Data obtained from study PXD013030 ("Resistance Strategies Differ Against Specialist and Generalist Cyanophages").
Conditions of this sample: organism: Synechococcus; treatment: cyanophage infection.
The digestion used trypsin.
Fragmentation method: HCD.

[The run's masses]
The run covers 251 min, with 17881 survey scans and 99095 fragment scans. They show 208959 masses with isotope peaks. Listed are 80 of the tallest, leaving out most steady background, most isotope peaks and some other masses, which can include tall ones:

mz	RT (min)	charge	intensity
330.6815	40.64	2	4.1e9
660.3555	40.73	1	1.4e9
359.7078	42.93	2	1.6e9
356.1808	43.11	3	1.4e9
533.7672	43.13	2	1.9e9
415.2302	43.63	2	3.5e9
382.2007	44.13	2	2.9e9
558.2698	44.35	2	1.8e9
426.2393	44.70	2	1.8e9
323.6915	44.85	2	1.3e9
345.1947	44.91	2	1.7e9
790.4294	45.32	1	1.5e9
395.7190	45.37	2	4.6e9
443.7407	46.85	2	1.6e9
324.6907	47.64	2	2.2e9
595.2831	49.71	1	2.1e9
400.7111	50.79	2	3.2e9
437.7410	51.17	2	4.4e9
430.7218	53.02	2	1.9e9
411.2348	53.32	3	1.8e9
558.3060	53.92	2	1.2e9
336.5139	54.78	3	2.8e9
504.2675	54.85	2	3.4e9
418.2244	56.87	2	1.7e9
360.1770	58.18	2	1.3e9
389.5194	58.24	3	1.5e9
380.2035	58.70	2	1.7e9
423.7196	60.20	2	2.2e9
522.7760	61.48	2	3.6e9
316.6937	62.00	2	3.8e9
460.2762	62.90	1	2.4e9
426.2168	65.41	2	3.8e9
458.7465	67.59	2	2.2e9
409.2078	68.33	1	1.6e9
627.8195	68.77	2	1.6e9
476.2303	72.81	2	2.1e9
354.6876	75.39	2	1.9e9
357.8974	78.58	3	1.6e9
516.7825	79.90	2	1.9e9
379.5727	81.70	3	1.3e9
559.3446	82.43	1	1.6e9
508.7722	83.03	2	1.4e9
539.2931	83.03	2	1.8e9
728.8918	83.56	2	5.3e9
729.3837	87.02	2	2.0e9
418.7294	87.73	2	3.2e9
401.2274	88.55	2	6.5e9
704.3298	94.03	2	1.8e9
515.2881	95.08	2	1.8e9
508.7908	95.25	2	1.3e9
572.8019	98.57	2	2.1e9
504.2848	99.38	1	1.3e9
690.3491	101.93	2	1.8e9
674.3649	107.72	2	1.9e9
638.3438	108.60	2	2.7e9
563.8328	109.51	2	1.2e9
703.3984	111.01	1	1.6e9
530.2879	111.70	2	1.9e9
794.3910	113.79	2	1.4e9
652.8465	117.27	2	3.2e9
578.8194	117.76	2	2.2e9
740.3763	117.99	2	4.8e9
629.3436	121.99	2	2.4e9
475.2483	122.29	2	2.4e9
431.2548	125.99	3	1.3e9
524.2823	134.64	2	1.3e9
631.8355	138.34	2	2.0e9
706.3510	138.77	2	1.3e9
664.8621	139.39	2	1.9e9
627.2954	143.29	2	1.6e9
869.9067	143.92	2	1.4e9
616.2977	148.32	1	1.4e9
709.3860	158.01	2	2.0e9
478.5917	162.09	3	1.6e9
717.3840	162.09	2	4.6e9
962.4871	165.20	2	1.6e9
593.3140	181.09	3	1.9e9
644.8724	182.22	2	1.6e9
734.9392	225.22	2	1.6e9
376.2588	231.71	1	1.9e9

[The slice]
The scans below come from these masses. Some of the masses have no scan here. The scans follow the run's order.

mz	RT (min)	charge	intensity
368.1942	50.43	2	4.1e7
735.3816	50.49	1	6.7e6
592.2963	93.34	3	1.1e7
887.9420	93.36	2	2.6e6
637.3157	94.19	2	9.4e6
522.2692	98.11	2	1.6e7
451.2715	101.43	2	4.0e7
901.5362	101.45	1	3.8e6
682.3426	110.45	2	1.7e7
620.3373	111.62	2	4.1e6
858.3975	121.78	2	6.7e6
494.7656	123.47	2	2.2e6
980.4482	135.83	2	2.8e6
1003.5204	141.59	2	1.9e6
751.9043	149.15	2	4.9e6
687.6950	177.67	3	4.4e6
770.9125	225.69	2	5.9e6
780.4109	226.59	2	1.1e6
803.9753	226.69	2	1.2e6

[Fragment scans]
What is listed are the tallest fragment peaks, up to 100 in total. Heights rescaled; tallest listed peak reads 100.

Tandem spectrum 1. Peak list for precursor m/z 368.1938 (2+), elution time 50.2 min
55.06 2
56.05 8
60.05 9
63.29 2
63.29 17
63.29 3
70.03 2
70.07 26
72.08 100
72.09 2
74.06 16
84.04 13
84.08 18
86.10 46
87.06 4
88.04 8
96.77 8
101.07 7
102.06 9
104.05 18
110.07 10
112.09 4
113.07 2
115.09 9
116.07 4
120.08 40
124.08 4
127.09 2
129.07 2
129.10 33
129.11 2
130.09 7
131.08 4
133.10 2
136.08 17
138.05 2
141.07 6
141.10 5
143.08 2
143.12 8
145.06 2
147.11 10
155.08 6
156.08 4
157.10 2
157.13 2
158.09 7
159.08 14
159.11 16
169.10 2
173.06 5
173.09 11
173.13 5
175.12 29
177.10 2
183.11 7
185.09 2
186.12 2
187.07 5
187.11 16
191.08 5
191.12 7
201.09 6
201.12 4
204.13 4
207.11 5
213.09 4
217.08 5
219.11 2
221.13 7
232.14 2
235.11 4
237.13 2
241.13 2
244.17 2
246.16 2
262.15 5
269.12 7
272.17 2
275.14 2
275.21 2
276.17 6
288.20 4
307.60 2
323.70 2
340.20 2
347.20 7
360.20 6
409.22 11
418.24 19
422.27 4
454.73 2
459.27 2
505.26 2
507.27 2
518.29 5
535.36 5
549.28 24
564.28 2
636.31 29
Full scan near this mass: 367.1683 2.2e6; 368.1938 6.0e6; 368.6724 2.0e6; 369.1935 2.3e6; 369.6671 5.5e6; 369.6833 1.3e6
Top candidate: VSMATAR
Est. probability: 0.99
Other possibilities: nothing close
Annotation: 60.05 imm S, 72.08 imm V, 74.06 imm T, 104.05 imm M, 112.09 imm R-NH3, 158.09 y1-NH3, 159.11 a2, 169.10 b2-H2O, 175.12 y1, 187.11 b2, 246.16 y2, 275.14 y5++, 347.20 y3, 418.24 y4, 549.28 y5, 636.31 y6

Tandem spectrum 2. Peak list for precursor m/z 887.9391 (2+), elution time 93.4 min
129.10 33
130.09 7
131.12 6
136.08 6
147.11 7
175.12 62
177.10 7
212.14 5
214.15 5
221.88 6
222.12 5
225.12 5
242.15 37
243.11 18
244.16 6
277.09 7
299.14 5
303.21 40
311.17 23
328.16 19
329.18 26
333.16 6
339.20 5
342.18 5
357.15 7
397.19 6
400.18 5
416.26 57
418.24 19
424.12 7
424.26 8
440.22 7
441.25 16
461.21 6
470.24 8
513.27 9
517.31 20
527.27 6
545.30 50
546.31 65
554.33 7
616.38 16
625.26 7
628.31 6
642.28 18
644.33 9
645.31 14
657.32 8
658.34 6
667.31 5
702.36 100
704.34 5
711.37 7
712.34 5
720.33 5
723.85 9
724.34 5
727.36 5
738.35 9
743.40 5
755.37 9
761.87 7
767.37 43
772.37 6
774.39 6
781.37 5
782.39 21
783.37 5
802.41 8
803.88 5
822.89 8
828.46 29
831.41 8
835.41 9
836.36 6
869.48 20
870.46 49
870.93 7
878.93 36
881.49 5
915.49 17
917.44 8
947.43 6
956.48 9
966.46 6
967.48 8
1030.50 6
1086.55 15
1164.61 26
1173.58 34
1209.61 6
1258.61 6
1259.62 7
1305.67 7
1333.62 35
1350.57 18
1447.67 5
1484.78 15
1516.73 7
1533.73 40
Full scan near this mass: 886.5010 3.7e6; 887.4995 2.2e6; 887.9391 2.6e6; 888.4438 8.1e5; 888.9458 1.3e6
Top candidate: LQSLC[+57.0215]SGNSPDVVDRK
Est. probability: 0.99
Other possibilities: nothing close
Annotation: 129.10 y1-H2O, 130.09 y1-NH3, 147.11 y1, 214.15 a2, 225.12 b2-NH3, 242.15 b2, 303.21 y2, 311.17 b3-H2O, 329.18 b3, 418.24 y3, 424.26 b4-H2O, 517.31 y4, 616.38 y5, 667.31 y12++, 723.85 y13++, 767.37 y14++, 822.89 y15-NH3++, 828.46 y7, 878.93 precursor-H2O++, 915.49 y8, 947.43 b9, 1086.55 y10, 1173.58 y11, 1333.62 y12, 1533.73 y14

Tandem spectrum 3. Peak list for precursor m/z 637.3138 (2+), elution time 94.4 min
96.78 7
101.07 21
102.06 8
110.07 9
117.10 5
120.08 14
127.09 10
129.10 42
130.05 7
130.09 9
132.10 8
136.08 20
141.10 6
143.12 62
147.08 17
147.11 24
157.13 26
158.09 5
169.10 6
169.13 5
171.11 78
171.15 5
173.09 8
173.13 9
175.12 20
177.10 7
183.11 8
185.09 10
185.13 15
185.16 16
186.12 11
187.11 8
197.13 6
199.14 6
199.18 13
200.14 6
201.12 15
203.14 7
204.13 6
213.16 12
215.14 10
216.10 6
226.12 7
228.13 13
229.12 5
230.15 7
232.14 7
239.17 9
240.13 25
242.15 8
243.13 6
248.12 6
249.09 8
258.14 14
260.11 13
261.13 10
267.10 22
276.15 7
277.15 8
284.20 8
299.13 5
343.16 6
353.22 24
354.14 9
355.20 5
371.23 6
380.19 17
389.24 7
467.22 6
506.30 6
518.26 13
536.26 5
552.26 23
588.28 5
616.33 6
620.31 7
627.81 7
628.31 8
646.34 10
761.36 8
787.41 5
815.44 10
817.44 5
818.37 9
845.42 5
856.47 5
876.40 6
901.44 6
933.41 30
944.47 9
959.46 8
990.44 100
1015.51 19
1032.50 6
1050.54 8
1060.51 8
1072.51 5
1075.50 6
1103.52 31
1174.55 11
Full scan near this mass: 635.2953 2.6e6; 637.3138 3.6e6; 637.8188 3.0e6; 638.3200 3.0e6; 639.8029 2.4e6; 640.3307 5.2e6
Top candidate: VALGGDDEQLEK
Est. probability: 0.99
Other possibilities: nothing close
Annotation: 101.07 imm Q, 102.06 imm E, 129.10 y1-H2O, 130.09 y1-NH3, 143.12 a2, 147.11 y1, 171.11 b2, 228.13 internal LGG, 242.15 internal ALG, 258.14 y2-H2O, 276.15 y2, 284.20 b3, 343.16 internal LGGD, 371.23 y3-H2O, 389.24 y3, 467.22 y8++, 552.26 y10++, 628.31 precursor-H2O++, 646.34 y5, 761.36 y6, 876.40 y7, 933.41 y8, 990.44 y9, 1103.52 y10, 1174.55 y11

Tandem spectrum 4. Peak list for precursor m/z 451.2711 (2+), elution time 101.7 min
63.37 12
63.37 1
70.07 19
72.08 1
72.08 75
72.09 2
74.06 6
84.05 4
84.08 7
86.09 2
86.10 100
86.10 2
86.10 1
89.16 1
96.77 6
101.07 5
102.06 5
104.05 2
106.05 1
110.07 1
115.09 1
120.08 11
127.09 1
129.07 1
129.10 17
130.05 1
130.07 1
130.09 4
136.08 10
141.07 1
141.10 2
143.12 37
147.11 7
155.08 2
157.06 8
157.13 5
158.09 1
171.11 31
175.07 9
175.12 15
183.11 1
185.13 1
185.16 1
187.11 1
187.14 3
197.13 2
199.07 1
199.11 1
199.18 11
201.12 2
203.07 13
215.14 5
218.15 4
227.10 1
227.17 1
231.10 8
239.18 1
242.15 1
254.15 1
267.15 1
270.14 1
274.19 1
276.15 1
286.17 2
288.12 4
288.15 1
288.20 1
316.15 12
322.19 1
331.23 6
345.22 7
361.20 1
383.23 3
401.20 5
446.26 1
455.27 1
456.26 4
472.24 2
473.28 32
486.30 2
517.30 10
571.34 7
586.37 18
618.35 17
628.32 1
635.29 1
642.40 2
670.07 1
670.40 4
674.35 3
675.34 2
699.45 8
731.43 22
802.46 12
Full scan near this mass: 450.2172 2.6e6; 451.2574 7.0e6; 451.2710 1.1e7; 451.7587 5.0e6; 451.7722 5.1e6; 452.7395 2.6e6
Top candidate: VALTADIAK
Est. probability: 0.99
Other possibilities: nothing close
Annotation: 72.08 imm V, 74.06 imm T, 84.08 imm K-NH3, 86.10 imm L/I, 129.10 y1-H2O, 130.09 y1-NH3, 143.12 a2, 147.11 y1, 157.13 internal AL-CO, 171.11 b2, 185.13 internal AL, 187.14 internal LT-CO, 197.13 internal LT-H2O, 201.12 y2-NH3, 215.14 internal LT, 218.15 y2, 288.12 internal TAD, 331.23 y3, 401.20 internal LTAD, 446.26 y4, 517.30 y5, 618.35 y6, 731.43 y7, 802.46 y8

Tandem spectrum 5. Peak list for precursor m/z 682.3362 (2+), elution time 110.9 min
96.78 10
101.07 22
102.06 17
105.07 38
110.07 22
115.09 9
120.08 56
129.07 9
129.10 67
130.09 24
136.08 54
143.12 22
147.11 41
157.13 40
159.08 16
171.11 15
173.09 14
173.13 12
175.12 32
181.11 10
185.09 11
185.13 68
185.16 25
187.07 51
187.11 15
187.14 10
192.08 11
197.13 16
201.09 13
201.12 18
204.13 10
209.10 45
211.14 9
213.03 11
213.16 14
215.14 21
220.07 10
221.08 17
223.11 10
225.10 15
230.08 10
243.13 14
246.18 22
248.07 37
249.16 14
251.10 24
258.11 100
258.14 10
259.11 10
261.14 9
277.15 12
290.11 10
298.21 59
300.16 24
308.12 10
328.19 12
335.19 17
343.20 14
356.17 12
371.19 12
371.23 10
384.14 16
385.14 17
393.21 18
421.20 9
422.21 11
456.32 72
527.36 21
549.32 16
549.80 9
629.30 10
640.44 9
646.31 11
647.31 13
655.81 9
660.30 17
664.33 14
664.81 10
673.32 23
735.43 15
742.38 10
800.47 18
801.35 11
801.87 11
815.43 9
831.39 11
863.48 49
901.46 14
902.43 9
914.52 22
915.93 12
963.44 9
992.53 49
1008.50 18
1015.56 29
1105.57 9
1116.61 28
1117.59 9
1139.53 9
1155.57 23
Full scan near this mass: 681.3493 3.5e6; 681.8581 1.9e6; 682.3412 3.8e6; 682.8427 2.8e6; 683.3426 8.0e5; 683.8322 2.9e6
Top candidate: SC[+57.0215]TTNC[+57.0215]LAPIVK
Est. probability: 0.99
Other possibilities: nothing close
Annotation: 129.10 y1-H2O, 130.09 y1-NH3, 147.11 y1, 220.07 a2, 246.18 y2, 248.07 b2, 456.32 y4, 527.36 y5, 549.80 y10-H2O++, 640.44 y6, 800.47 y7, 914.52 y8, 1015.56 y9, 1116.61 y10

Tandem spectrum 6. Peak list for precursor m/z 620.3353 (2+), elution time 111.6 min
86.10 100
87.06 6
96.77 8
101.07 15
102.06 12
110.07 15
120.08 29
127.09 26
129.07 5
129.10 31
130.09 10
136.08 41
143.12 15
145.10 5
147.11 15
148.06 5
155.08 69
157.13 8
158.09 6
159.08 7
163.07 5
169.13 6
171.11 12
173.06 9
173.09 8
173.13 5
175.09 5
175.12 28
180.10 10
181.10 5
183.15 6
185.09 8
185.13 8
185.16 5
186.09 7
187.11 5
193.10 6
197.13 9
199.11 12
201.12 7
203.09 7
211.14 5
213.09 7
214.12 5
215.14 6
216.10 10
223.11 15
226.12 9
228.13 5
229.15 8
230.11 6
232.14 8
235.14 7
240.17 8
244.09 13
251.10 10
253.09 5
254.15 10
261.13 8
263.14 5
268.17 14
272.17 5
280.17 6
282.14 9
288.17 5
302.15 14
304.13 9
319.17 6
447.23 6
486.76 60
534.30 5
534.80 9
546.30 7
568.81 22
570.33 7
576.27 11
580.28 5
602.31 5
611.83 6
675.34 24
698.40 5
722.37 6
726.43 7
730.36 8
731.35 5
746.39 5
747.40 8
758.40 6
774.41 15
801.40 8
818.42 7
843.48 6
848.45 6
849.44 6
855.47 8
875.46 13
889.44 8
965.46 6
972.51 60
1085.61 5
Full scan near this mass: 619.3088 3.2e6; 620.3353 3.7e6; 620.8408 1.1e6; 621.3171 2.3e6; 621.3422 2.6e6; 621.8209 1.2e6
Top candidate: GPLPTVVEQSGR
Est. probability: 0.99
Other possibilities: nothing close
Annotation: 86.10 imm L/I, 101.07 imm Q, 102.06 imm E, 127.09 a2, 155.08 b2, 158.09 y1-NH3, 171.11 internal PT-CO, 173.13 internal TV-CO, 175.12 y1, 181.10 internal PT-H2O, 183.15 internal PL-CO, 199.11 internal PT, 201.12 internal TV, 211.14 internal PL, 216.10 internal QS, 232.14 y2, 240.17 a3, 268.17 b3, 319.17 y3, 447.23 y4, 486.76 y9++, 534.30 y10-H2O++, 576.27 y5, 675.34 y6, 774.41 y7, 875.46 y8, 972.51 y9

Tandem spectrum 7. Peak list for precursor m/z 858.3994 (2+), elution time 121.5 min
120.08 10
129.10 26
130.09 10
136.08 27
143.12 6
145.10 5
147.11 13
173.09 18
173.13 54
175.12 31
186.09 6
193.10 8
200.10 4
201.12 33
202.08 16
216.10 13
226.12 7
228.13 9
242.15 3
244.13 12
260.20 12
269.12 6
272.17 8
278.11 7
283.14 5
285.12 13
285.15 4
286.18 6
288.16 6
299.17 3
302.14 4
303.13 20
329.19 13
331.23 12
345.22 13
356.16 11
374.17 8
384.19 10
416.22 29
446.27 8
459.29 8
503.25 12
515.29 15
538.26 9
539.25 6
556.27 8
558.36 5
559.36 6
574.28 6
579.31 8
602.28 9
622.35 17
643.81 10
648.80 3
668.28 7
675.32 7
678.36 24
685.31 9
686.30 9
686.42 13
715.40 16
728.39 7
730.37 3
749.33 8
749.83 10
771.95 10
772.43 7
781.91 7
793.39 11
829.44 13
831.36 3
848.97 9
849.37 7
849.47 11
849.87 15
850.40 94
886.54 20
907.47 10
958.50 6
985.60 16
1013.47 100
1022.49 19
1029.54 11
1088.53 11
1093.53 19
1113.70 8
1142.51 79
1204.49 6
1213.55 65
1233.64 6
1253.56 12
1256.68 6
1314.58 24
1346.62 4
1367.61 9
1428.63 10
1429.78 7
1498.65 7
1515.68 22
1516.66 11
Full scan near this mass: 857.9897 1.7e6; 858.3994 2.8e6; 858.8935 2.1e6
Top candidate: SISNTAEYGDYVSGPR
Est. probability: 0.99
Other possibilities: nothing close
Annotation: 136.08 imm Y, 145.10 internal TA-CO, 173.09 internal TA, 173.13 a2, 175.12 y1, 201.12 b2, 202.08 internal SN, 216.10 internal NT, 226.12 internal VSG-H2O, 244.13 internal VSG, 272.17 y2, 285.12 internal SNT-H2O, 288.16 b3, 302.14 internal TAE, 303.13 internal SNT, 329.19 y3, 374.17 internal SNTA, 384.19 b4-H2O, 416.22 y4, 515.29 y5, 556.27 b6-H2O, 574.28 b6, 648.80 y12-H2O++, 678.36 y6, 685.31 b7-H2O, 686.30 b7-NH3, 749.33 y14-H2O++, 749.83 y14-NH3++, 793.39 y7, 849.37 b8-NH3, 850.40 y8, 1013.47 y9, 1142.51 y10, 1213.55 y11, 1314.58 y12, 1428.63 y13, 1498.65 y14-NH3, 1515.68 y14

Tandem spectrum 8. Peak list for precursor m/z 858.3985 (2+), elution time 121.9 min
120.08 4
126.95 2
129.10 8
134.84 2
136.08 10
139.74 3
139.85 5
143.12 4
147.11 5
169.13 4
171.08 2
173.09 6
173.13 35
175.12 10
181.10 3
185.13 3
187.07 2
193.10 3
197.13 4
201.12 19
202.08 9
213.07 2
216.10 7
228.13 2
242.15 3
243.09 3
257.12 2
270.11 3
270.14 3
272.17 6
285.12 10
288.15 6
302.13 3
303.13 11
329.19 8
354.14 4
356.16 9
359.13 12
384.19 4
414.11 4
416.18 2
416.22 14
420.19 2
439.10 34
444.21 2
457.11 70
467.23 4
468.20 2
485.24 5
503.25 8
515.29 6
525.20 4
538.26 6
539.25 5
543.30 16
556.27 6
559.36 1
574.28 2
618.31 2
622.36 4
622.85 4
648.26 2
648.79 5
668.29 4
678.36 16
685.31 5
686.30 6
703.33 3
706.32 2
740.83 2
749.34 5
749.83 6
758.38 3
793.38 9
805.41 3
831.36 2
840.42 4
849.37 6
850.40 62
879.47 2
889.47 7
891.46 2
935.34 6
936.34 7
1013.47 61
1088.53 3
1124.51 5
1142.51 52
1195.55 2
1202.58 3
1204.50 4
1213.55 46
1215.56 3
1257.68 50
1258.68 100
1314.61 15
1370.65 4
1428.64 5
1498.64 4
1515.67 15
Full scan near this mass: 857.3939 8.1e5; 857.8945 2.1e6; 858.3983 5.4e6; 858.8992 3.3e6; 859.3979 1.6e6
The same precursor as scan 7 and at about the same time. Shared peaks include scan 7's y6, y7, y8, y9, y10, y11, y13 and y14.
Top candidate: SISNTAEYGDYVSGPR
Est. probability: 0.99
Other possibilities: nothing close
Annotation: 136.08 imm Y, 173.09 internal TA, 173.13 a2, 175.12 y1, 201.12 b2, 202.08 internal SN, 216.10 internal NT, 270.14 b3-H2O, 272.17 y2, 285.12 internal SNT-H2O, 288.15 b3, 302.13 internal TAE, 303.13 internal SNT, 329.19 y3, 384.19 b4-H2O, 416.18 internal NTAE, 416.22 y4, 515.29 y5, 556.27 b6-H2O, 574.28 b6, 648.79 y12-H2O++, 678.36 y6, 685.31 b7-H2O, 686.30 b7-NH3, 703.33 b7, 706.32 y13-NH3++, 749.34 y14-H2O++, 749.83 y14-NH3++, 793.38 y7, 849.37 b8-NH3, 850.40 y8, 1013.47 y9, 1124.51 y10-H2O, 1142.51 y10, 1195.55 y11-H2O, 1213.55 y11, 1428.64 y13, 1498.64 y14-NH3, 1515.67 y14

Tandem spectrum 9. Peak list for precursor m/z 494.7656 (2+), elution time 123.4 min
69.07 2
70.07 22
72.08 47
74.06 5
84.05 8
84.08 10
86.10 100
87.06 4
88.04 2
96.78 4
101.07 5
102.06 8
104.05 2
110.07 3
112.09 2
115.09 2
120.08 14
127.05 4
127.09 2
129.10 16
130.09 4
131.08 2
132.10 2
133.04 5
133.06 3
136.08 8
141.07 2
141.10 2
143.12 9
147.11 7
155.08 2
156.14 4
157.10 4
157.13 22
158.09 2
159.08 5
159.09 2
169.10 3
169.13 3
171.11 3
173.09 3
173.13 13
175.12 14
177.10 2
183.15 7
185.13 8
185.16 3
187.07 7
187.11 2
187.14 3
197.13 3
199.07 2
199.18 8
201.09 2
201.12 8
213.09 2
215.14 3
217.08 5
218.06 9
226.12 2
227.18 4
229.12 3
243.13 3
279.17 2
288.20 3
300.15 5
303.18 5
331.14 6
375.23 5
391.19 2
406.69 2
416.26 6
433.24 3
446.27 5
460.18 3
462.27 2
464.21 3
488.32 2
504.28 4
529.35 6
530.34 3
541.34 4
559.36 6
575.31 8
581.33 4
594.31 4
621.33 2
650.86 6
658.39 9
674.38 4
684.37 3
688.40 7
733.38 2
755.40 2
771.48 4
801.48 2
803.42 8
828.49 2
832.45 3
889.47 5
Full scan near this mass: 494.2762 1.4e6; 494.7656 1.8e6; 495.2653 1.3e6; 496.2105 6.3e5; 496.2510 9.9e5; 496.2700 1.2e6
Top candidate: C[+57.0215]GLEIIGAR
Est. probability: 0.95
Other possibilities: nothing close
Annotation: 84.05 imm E-H2O, 86.10 imm L/I, 102.06 imm E, 112.09 imm R-NH3, 133.04 a1, 158.09 y1-NH3, 175.12 y1, 218.06 b2, 300.15 internal GLE, 303.18 y3, 331.14 b3, 416.26 y4, 460.18 b4, 529.35 y5, 658.39 y6, 771.48 y7, 828.49 y8

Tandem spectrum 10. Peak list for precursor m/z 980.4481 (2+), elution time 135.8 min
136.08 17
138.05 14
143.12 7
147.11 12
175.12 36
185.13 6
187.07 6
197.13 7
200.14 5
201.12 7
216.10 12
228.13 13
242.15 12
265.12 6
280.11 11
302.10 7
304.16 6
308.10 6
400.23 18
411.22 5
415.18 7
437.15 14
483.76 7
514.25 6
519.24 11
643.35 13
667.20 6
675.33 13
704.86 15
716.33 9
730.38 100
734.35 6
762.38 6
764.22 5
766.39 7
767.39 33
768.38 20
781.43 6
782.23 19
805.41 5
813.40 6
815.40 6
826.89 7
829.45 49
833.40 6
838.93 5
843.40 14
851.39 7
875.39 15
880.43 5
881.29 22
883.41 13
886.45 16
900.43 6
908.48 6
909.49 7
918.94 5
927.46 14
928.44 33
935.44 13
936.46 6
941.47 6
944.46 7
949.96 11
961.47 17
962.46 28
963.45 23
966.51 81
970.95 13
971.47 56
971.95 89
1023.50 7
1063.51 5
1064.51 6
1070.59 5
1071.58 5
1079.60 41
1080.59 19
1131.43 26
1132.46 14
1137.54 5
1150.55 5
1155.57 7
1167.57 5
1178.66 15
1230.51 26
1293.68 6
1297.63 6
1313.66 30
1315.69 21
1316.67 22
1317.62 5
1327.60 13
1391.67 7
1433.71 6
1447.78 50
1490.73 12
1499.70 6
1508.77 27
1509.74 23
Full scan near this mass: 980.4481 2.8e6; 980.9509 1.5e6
Top candidate: C[+57.0215]FEDDDVIHVSGSVGPAR
Est. probability: 0.99
Other possibilities: nothing close
Annotation: 175.12 y1, 280.11 a2, 308.10 b2, 400.23 y4, 437.15 b3, 483.76 y10++, 643.35 y7, 667.20 b5, 704.86 y14++, 730.38 y8, 762.38 y15++, 764.22 b6-H2O, 782.23 b6, 826.89 y16++, 829.45 y9, 881.29 b7, 900.43 y17++, 966.51 y10, 971.95 precursor-NH3++, 1079.60 y11, 1131.43 b9, 1178.66 y12, 1230.51 b10, 1293.68 y13, 1391.67 y14-NH3

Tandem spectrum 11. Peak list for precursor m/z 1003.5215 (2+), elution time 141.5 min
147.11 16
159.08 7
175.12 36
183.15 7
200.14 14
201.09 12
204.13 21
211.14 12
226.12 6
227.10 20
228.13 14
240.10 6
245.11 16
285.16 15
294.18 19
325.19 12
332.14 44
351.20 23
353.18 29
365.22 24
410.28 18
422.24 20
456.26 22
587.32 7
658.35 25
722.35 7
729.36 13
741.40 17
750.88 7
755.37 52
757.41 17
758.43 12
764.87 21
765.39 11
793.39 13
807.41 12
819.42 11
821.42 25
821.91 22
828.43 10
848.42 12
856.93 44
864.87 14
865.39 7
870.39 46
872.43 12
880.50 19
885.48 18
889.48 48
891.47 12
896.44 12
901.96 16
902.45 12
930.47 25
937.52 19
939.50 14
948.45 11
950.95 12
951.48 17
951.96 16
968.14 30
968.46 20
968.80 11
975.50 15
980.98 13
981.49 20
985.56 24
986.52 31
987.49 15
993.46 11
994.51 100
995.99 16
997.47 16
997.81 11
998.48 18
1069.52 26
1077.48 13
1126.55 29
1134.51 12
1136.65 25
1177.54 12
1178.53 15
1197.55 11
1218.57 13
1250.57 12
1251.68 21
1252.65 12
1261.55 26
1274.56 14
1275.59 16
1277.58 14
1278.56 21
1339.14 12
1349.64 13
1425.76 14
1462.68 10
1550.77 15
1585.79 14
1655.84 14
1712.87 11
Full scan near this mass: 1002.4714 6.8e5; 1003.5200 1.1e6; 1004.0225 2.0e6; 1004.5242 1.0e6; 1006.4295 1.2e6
Top candidate: EAVRPSDDK[+57.0215]APFSALAFK
Est. probability: 0.55
Other possibilities: nothing close
Annotation: 147.11 y1, 201.09 b2, 294.18 y2, 365.22 y3, 456.26 b4, 587.32 internal PFSALA, 729.36 b13++, 755.37 b7, 764.87 b14++, 821.42 b15++, 848.42 b16-NH3++, 856.93 b16++, 870.39 b8, 880.50 y8, 930.47 b17++, 994.51 precursor-H2O++, 1126.55 b10, 1136.65 y10, 1251.68 y11, 1550.77 y14, 1712.87 b16

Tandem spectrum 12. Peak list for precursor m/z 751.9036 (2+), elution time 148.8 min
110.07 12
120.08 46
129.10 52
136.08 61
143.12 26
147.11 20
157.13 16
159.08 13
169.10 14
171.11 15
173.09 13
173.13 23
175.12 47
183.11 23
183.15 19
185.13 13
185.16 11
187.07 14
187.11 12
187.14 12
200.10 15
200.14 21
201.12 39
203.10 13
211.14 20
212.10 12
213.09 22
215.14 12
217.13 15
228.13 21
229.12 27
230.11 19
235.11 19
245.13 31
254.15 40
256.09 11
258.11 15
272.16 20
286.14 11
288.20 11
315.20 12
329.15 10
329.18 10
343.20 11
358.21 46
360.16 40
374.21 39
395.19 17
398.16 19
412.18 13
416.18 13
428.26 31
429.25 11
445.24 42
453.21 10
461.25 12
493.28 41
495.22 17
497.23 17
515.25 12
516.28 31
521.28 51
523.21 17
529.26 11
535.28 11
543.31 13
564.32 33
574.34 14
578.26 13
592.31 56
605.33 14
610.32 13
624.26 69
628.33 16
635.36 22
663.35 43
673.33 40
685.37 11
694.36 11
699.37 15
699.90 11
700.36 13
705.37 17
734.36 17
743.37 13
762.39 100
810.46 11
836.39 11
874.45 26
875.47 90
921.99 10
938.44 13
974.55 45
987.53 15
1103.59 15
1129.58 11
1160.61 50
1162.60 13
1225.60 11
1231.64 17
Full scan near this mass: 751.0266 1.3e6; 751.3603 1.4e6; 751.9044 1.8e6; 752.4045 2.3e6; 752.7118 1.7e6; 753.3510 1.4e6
Top candidate: ISAAGEVIGMNTAIR
Est. probability: 0.99
Other possibilities: nothing close
Annotation: 173.13 a2, 175.12 y1, 183.11 b2-H2O, 200.10 internal AAG, 201.12 b2, 212.10 internal SAA-H2O, 230.11 internal SAA, 254.15 b3-H2O, 258.11 internal AGE, 272.16 b3, 286.14 internal GEV, 288.20 y2, 315.20 a4, 329.15 internal AAGE, 343.20 b4, 529.26 b6, 574.34 y5, 610.32 b7-H2O, 628.33 b7, 705.37 y6, 762.39 y7, 875.47 y8, 974.55 y9, 1103.59 y10, 1160.61 y11, 1231.64 y12

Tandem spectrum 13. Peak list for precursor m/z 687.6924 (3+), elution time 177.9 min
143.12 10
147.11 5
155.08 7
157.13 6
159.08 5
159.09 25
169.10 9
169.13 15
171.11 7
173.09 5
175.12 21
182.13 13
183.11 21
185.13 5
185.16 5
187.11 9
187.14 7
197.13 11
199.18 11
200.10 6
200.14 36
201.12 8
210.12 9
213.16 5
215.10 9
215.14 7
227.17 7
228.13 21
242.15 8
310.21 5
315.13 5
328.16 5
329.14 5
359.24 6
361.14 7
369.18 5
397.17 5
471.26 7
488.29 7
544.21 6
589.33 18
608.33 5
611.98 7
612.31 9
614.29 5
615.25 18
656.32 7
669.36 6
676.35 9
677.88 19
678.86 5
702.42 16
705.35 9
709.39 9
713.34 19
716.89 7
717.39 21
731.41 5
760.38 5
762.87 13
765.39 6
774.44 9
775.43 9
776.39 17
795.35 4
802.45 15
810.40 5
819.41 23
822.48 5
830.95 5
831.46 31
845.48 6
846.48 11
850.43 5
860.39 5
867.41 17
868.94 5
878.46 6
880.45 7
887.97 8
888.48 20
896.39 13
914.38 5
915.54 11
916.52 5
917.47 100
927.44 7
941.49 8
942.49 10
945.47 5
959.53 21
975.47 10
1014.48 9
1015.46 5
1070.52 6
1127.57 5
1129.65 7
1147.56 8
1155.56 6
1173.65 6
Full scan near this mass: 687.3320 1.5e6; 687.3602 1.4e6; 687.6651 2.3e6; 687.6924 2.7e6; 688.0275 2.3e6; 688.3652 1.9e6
Top candidate: QVPVLVDGDQVIADSSAVAR with a sodium ion in place of a proton (+21.982 Da) (unlocalised)
Est. probability: 0.40
Other possibilities: nothing close
Annotation: 175.12 y1, 200.14 a2, 210.12 b2-H2O, 228.13 b2, 242.15 internal AVA, 310.21 internal PVL, 611.98 y18+++, 612.31 y18+++ isotope, 705.35 y7, 713.34 y14++, 762.87 y15++, 776.39 y8, 810.40 y16-H2O++, 819.41 y16++, 868.94 y17++, 917.47 y18++, 945.47 b9, 1155.56 b11-NH3

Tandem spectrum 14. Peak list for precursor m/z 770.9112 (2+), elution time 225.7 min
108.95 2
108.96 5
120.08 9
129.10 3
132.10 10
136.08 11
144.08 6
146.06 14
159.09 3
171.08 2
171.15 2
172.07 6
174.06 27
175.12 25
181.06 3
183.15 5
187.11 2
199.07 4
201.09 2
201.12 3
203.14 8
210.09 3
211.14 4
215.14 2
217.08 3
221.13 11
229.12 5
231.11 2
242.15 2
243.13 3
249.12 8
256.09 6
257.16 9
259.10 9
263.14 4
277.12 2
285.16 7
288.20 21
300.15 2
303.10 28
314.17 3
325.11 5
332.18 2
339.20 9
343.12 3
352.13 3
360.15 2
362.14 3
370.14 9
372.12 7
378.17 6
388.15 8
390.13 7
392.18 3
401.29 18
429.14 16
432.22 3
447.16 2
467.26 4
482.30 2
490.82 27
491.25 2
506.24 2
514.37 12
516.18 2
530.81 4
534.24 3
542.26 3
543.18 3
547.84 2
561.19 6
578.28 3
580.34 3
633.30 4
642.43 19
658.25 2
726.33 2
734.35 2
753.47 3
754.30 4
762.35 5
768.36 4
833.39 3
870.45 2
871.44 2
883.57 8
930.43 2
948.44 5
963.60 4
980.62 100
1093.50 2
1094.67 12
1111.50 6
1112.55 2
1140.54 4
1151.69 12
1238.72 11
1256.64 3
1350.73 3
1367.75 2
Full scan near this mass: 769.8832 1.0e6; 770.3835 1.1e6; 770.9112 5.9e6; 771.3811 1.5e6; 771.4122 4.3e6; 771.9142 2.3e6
Top candidate: [+42.0106]-MESGNPLQQLLLR
Est. probability: 0.99
Other possibilities: nothing close
Annotation: 144.08 internal GN-CO, 146.06 a1, 172.07 internal GN, 174.06 b1, 175.12 y1, 183.15 internal PL-CO, 199.07 internal ES-H2O, 211.14 internal PL, 217.08 internal ES, 242.15 internal LQ, 259.10 internal SGN, 288.20 y2, 303.10 b2, 339.20 internal PLQ, 362.14 a3, 372.12 b3-H2O, 388.15 internal ESGN, 390.13 b3, 401.29 y3, 429.14 b4-H2O, 447.16 b4, 467.26 internal PLQQ, 482.30 y8-NH3++, 490.82 y8++, 514.37 y4, 543.18 b5-H2O, 547.84 y9++, 561.19 b5, 580.34 internal PLQQL, 642.43 y5, 658.25 b6, 754.30 b7-NH3, 883.57 y7, 963.60 y8-NH3, 980.62 y8, 1094.67 y9, 1140.54 b10, 1151.69 y10, 1238.72 y11, 1350.73 y12-NH3, 1367.75 y12

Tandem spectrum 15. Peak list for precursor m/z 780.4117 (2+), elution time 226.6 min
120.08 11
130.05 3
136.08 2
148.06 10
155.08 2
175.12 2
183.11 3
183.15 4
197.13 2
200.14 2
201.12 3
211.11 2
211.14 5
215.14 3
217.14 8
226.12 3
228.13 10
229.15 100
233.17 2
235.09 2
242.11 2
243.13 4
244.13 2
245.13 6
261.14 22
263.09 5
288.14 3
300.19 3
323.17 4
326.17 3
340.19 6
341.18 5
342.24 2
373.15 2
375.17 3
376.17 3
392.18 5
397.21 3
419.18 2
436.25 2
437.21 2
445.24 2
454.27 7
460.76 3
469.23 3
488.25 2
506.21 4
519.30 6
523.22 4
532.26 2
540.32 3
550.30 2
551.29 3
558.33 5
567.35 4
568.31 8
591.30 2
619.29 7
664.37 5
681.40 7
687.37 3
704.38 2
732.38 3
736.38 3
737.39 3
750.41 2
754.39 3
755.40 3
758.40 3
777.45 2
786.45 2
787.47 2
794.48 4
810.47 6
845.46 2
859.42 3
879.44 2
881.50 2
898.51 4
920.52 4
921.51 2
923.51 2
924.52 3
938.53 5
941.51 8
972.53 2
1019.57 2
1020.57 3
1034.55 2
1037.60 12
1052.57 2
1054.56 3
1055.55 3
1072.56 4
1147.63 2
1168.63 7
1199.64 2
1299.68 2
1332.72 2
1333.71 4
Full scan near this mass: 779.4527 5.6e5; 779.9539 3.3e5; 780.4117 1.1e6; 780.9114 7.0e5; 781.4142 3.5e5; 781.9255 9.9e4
Top candidate: INPGSVILSGVMMLE
Est. probability: 0.99
Other possibilities: nothing close
Annotation: 130.05 y1-H2O, 148.06 y1, 200.14 a2, 211.11 b2-NH3, 226.12 internal GSV-H2O, 228.13 b2, 242.11 internal PGS, 243.13 y2-H2O, 244.13 internal GSV, 261.14 y2, 288.14 internal GVM, 300.19 internal SVI, 375.17 internal SGVM, 376.17 internal MML, 392.18 y3, 419.18 internal GVMM, 454.27 internal PGSVI, 469.23 b5, 523.22 y4, 550.30 b6-H2O, 551.29 b6-NH3, 567.35 internal PGSVIL, 568.31 b6, 664.37 b7-NH3, 681.40 b7, 777.45 b8-NH3, 794.48 b8, 879.44 y8, 881.50 b9, 920.52 b10-H2O, 921.51 b10-NH3, 938.53 b10, 1019.57 b11-H2O, 1020.57 b11-NH3, 1037.60 b11, 1168.63 b12, 1299.68 b13

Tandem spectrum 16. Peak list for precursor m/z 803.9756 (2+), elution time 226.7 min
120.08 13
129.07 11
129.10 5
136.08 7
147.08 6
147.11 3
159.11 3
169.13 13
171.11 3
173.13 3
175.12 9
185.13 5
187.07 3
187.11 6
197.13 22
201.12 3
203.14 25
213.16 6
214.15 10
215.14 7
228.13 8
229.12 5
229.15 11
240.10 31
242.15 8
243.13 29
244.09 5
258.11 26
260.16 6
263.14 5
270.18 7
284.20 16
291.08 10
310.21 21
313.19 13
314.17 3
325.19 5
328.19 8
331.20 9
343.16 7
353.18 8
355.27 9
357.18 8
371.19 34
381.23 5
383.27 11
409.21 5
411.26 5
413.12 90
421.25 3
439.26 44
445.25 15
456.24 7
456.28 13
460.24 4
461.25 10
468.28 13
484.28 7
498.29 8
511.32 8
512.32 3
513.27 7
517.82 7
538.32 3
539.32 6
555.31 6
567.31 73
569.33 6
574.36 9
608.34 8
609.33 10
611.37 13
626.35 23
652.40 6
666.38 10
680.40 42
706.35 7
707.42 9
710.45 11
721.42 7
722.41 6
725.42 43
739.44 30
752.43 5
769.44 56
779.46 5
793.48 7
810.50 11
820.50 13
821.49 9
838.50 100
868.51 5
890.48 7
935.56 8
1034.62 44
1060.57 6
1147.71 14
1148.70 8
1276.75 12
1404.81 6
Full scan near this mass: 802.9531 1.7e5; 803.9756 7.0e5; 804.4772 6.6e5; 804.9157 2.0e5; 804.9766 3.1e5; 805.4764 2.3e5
Top candidate: IGLVQDLVPVLEQIA
Est. probability: 0.99
Other possibilities: nothing close
Annotation: 171.11 b2, 185.13 y2-H2O, 203.14 y2, 270.18 internal GLV, 284.20 b3, 310.21 internal LVP, 313.19 y3-H2O, 314.17 y3-NH3, 328.19 internal DLV, 331.20 y3, 343.16 internal VQD, 353.18 internal LEQ-H2O, 355.27 a4, 357.18 internal QDL, 371.19 internal LEQ, 383.27 b4, 439.26 internal PVLE, 460.24 y4, 484.28 internal LEQI, 511.32 b5, 555.31 y5-H2O, 567.31 internal PVLEQ, 608.34 b6-H2O, 609.33 b6-NH3, 626.35 b6, 680.40 internal PVLEQI, 721.42 b7-H2O, 722.41 b7-NH3, 739.44 b7, 769.44 y7, 810.50 a8, 820.50 b8-H2O, 838.50 b8, 868.51 y8, 935.56 b9, 1034.62 b10, 1147.71 b11, 1276.75 b12, 1404.81 b13

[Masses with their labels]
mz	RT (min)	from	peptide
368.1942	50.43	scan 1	VSMATAR
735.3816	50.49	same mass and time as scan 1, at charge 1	VSMATAR
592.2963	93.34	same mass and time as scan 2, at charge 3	LQSLC[+57.0215]SGNSPDVVDRK
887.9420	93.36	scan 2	LQSLC[+57.0215]SGNSPDVVDRK
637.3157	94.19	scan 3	VALGGDDEQLEK
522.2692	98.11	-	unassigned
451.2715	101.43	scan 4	VALTADIAK
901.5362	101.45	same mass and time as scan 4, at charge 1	VALTADIAK
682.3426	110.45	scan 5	SC[+57.0215]TTNC[+57.0215]LAPIVK
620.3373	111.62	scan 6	GPLPTVVEQSGR
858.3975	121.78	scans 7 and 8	SISNTAEYGDYVSGPR
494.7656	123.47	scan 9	C[+57.0215]GLEIIGAR
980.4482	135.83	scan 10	C[+57.0215]FEDDDVIHVSGSVGPAR
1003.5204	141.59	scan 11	EAVRPSDDK[+57.0215]APFSALAFK (uncertain)
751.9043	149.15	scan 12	ISAAGEVIGMNTAIR
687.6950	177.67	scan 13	QVPVLVDGDQVIADSSAVAR and a sodium ion in place of a proton (+21.982 Da), position not fixed by the fragments (only a guess)
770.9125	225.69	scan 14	[+42.0106]-MESGNPLQQLLLR
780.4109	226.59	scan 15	INPGSVILSGVMMLE
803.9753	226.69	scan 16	IGLVQDLVPVLEQIA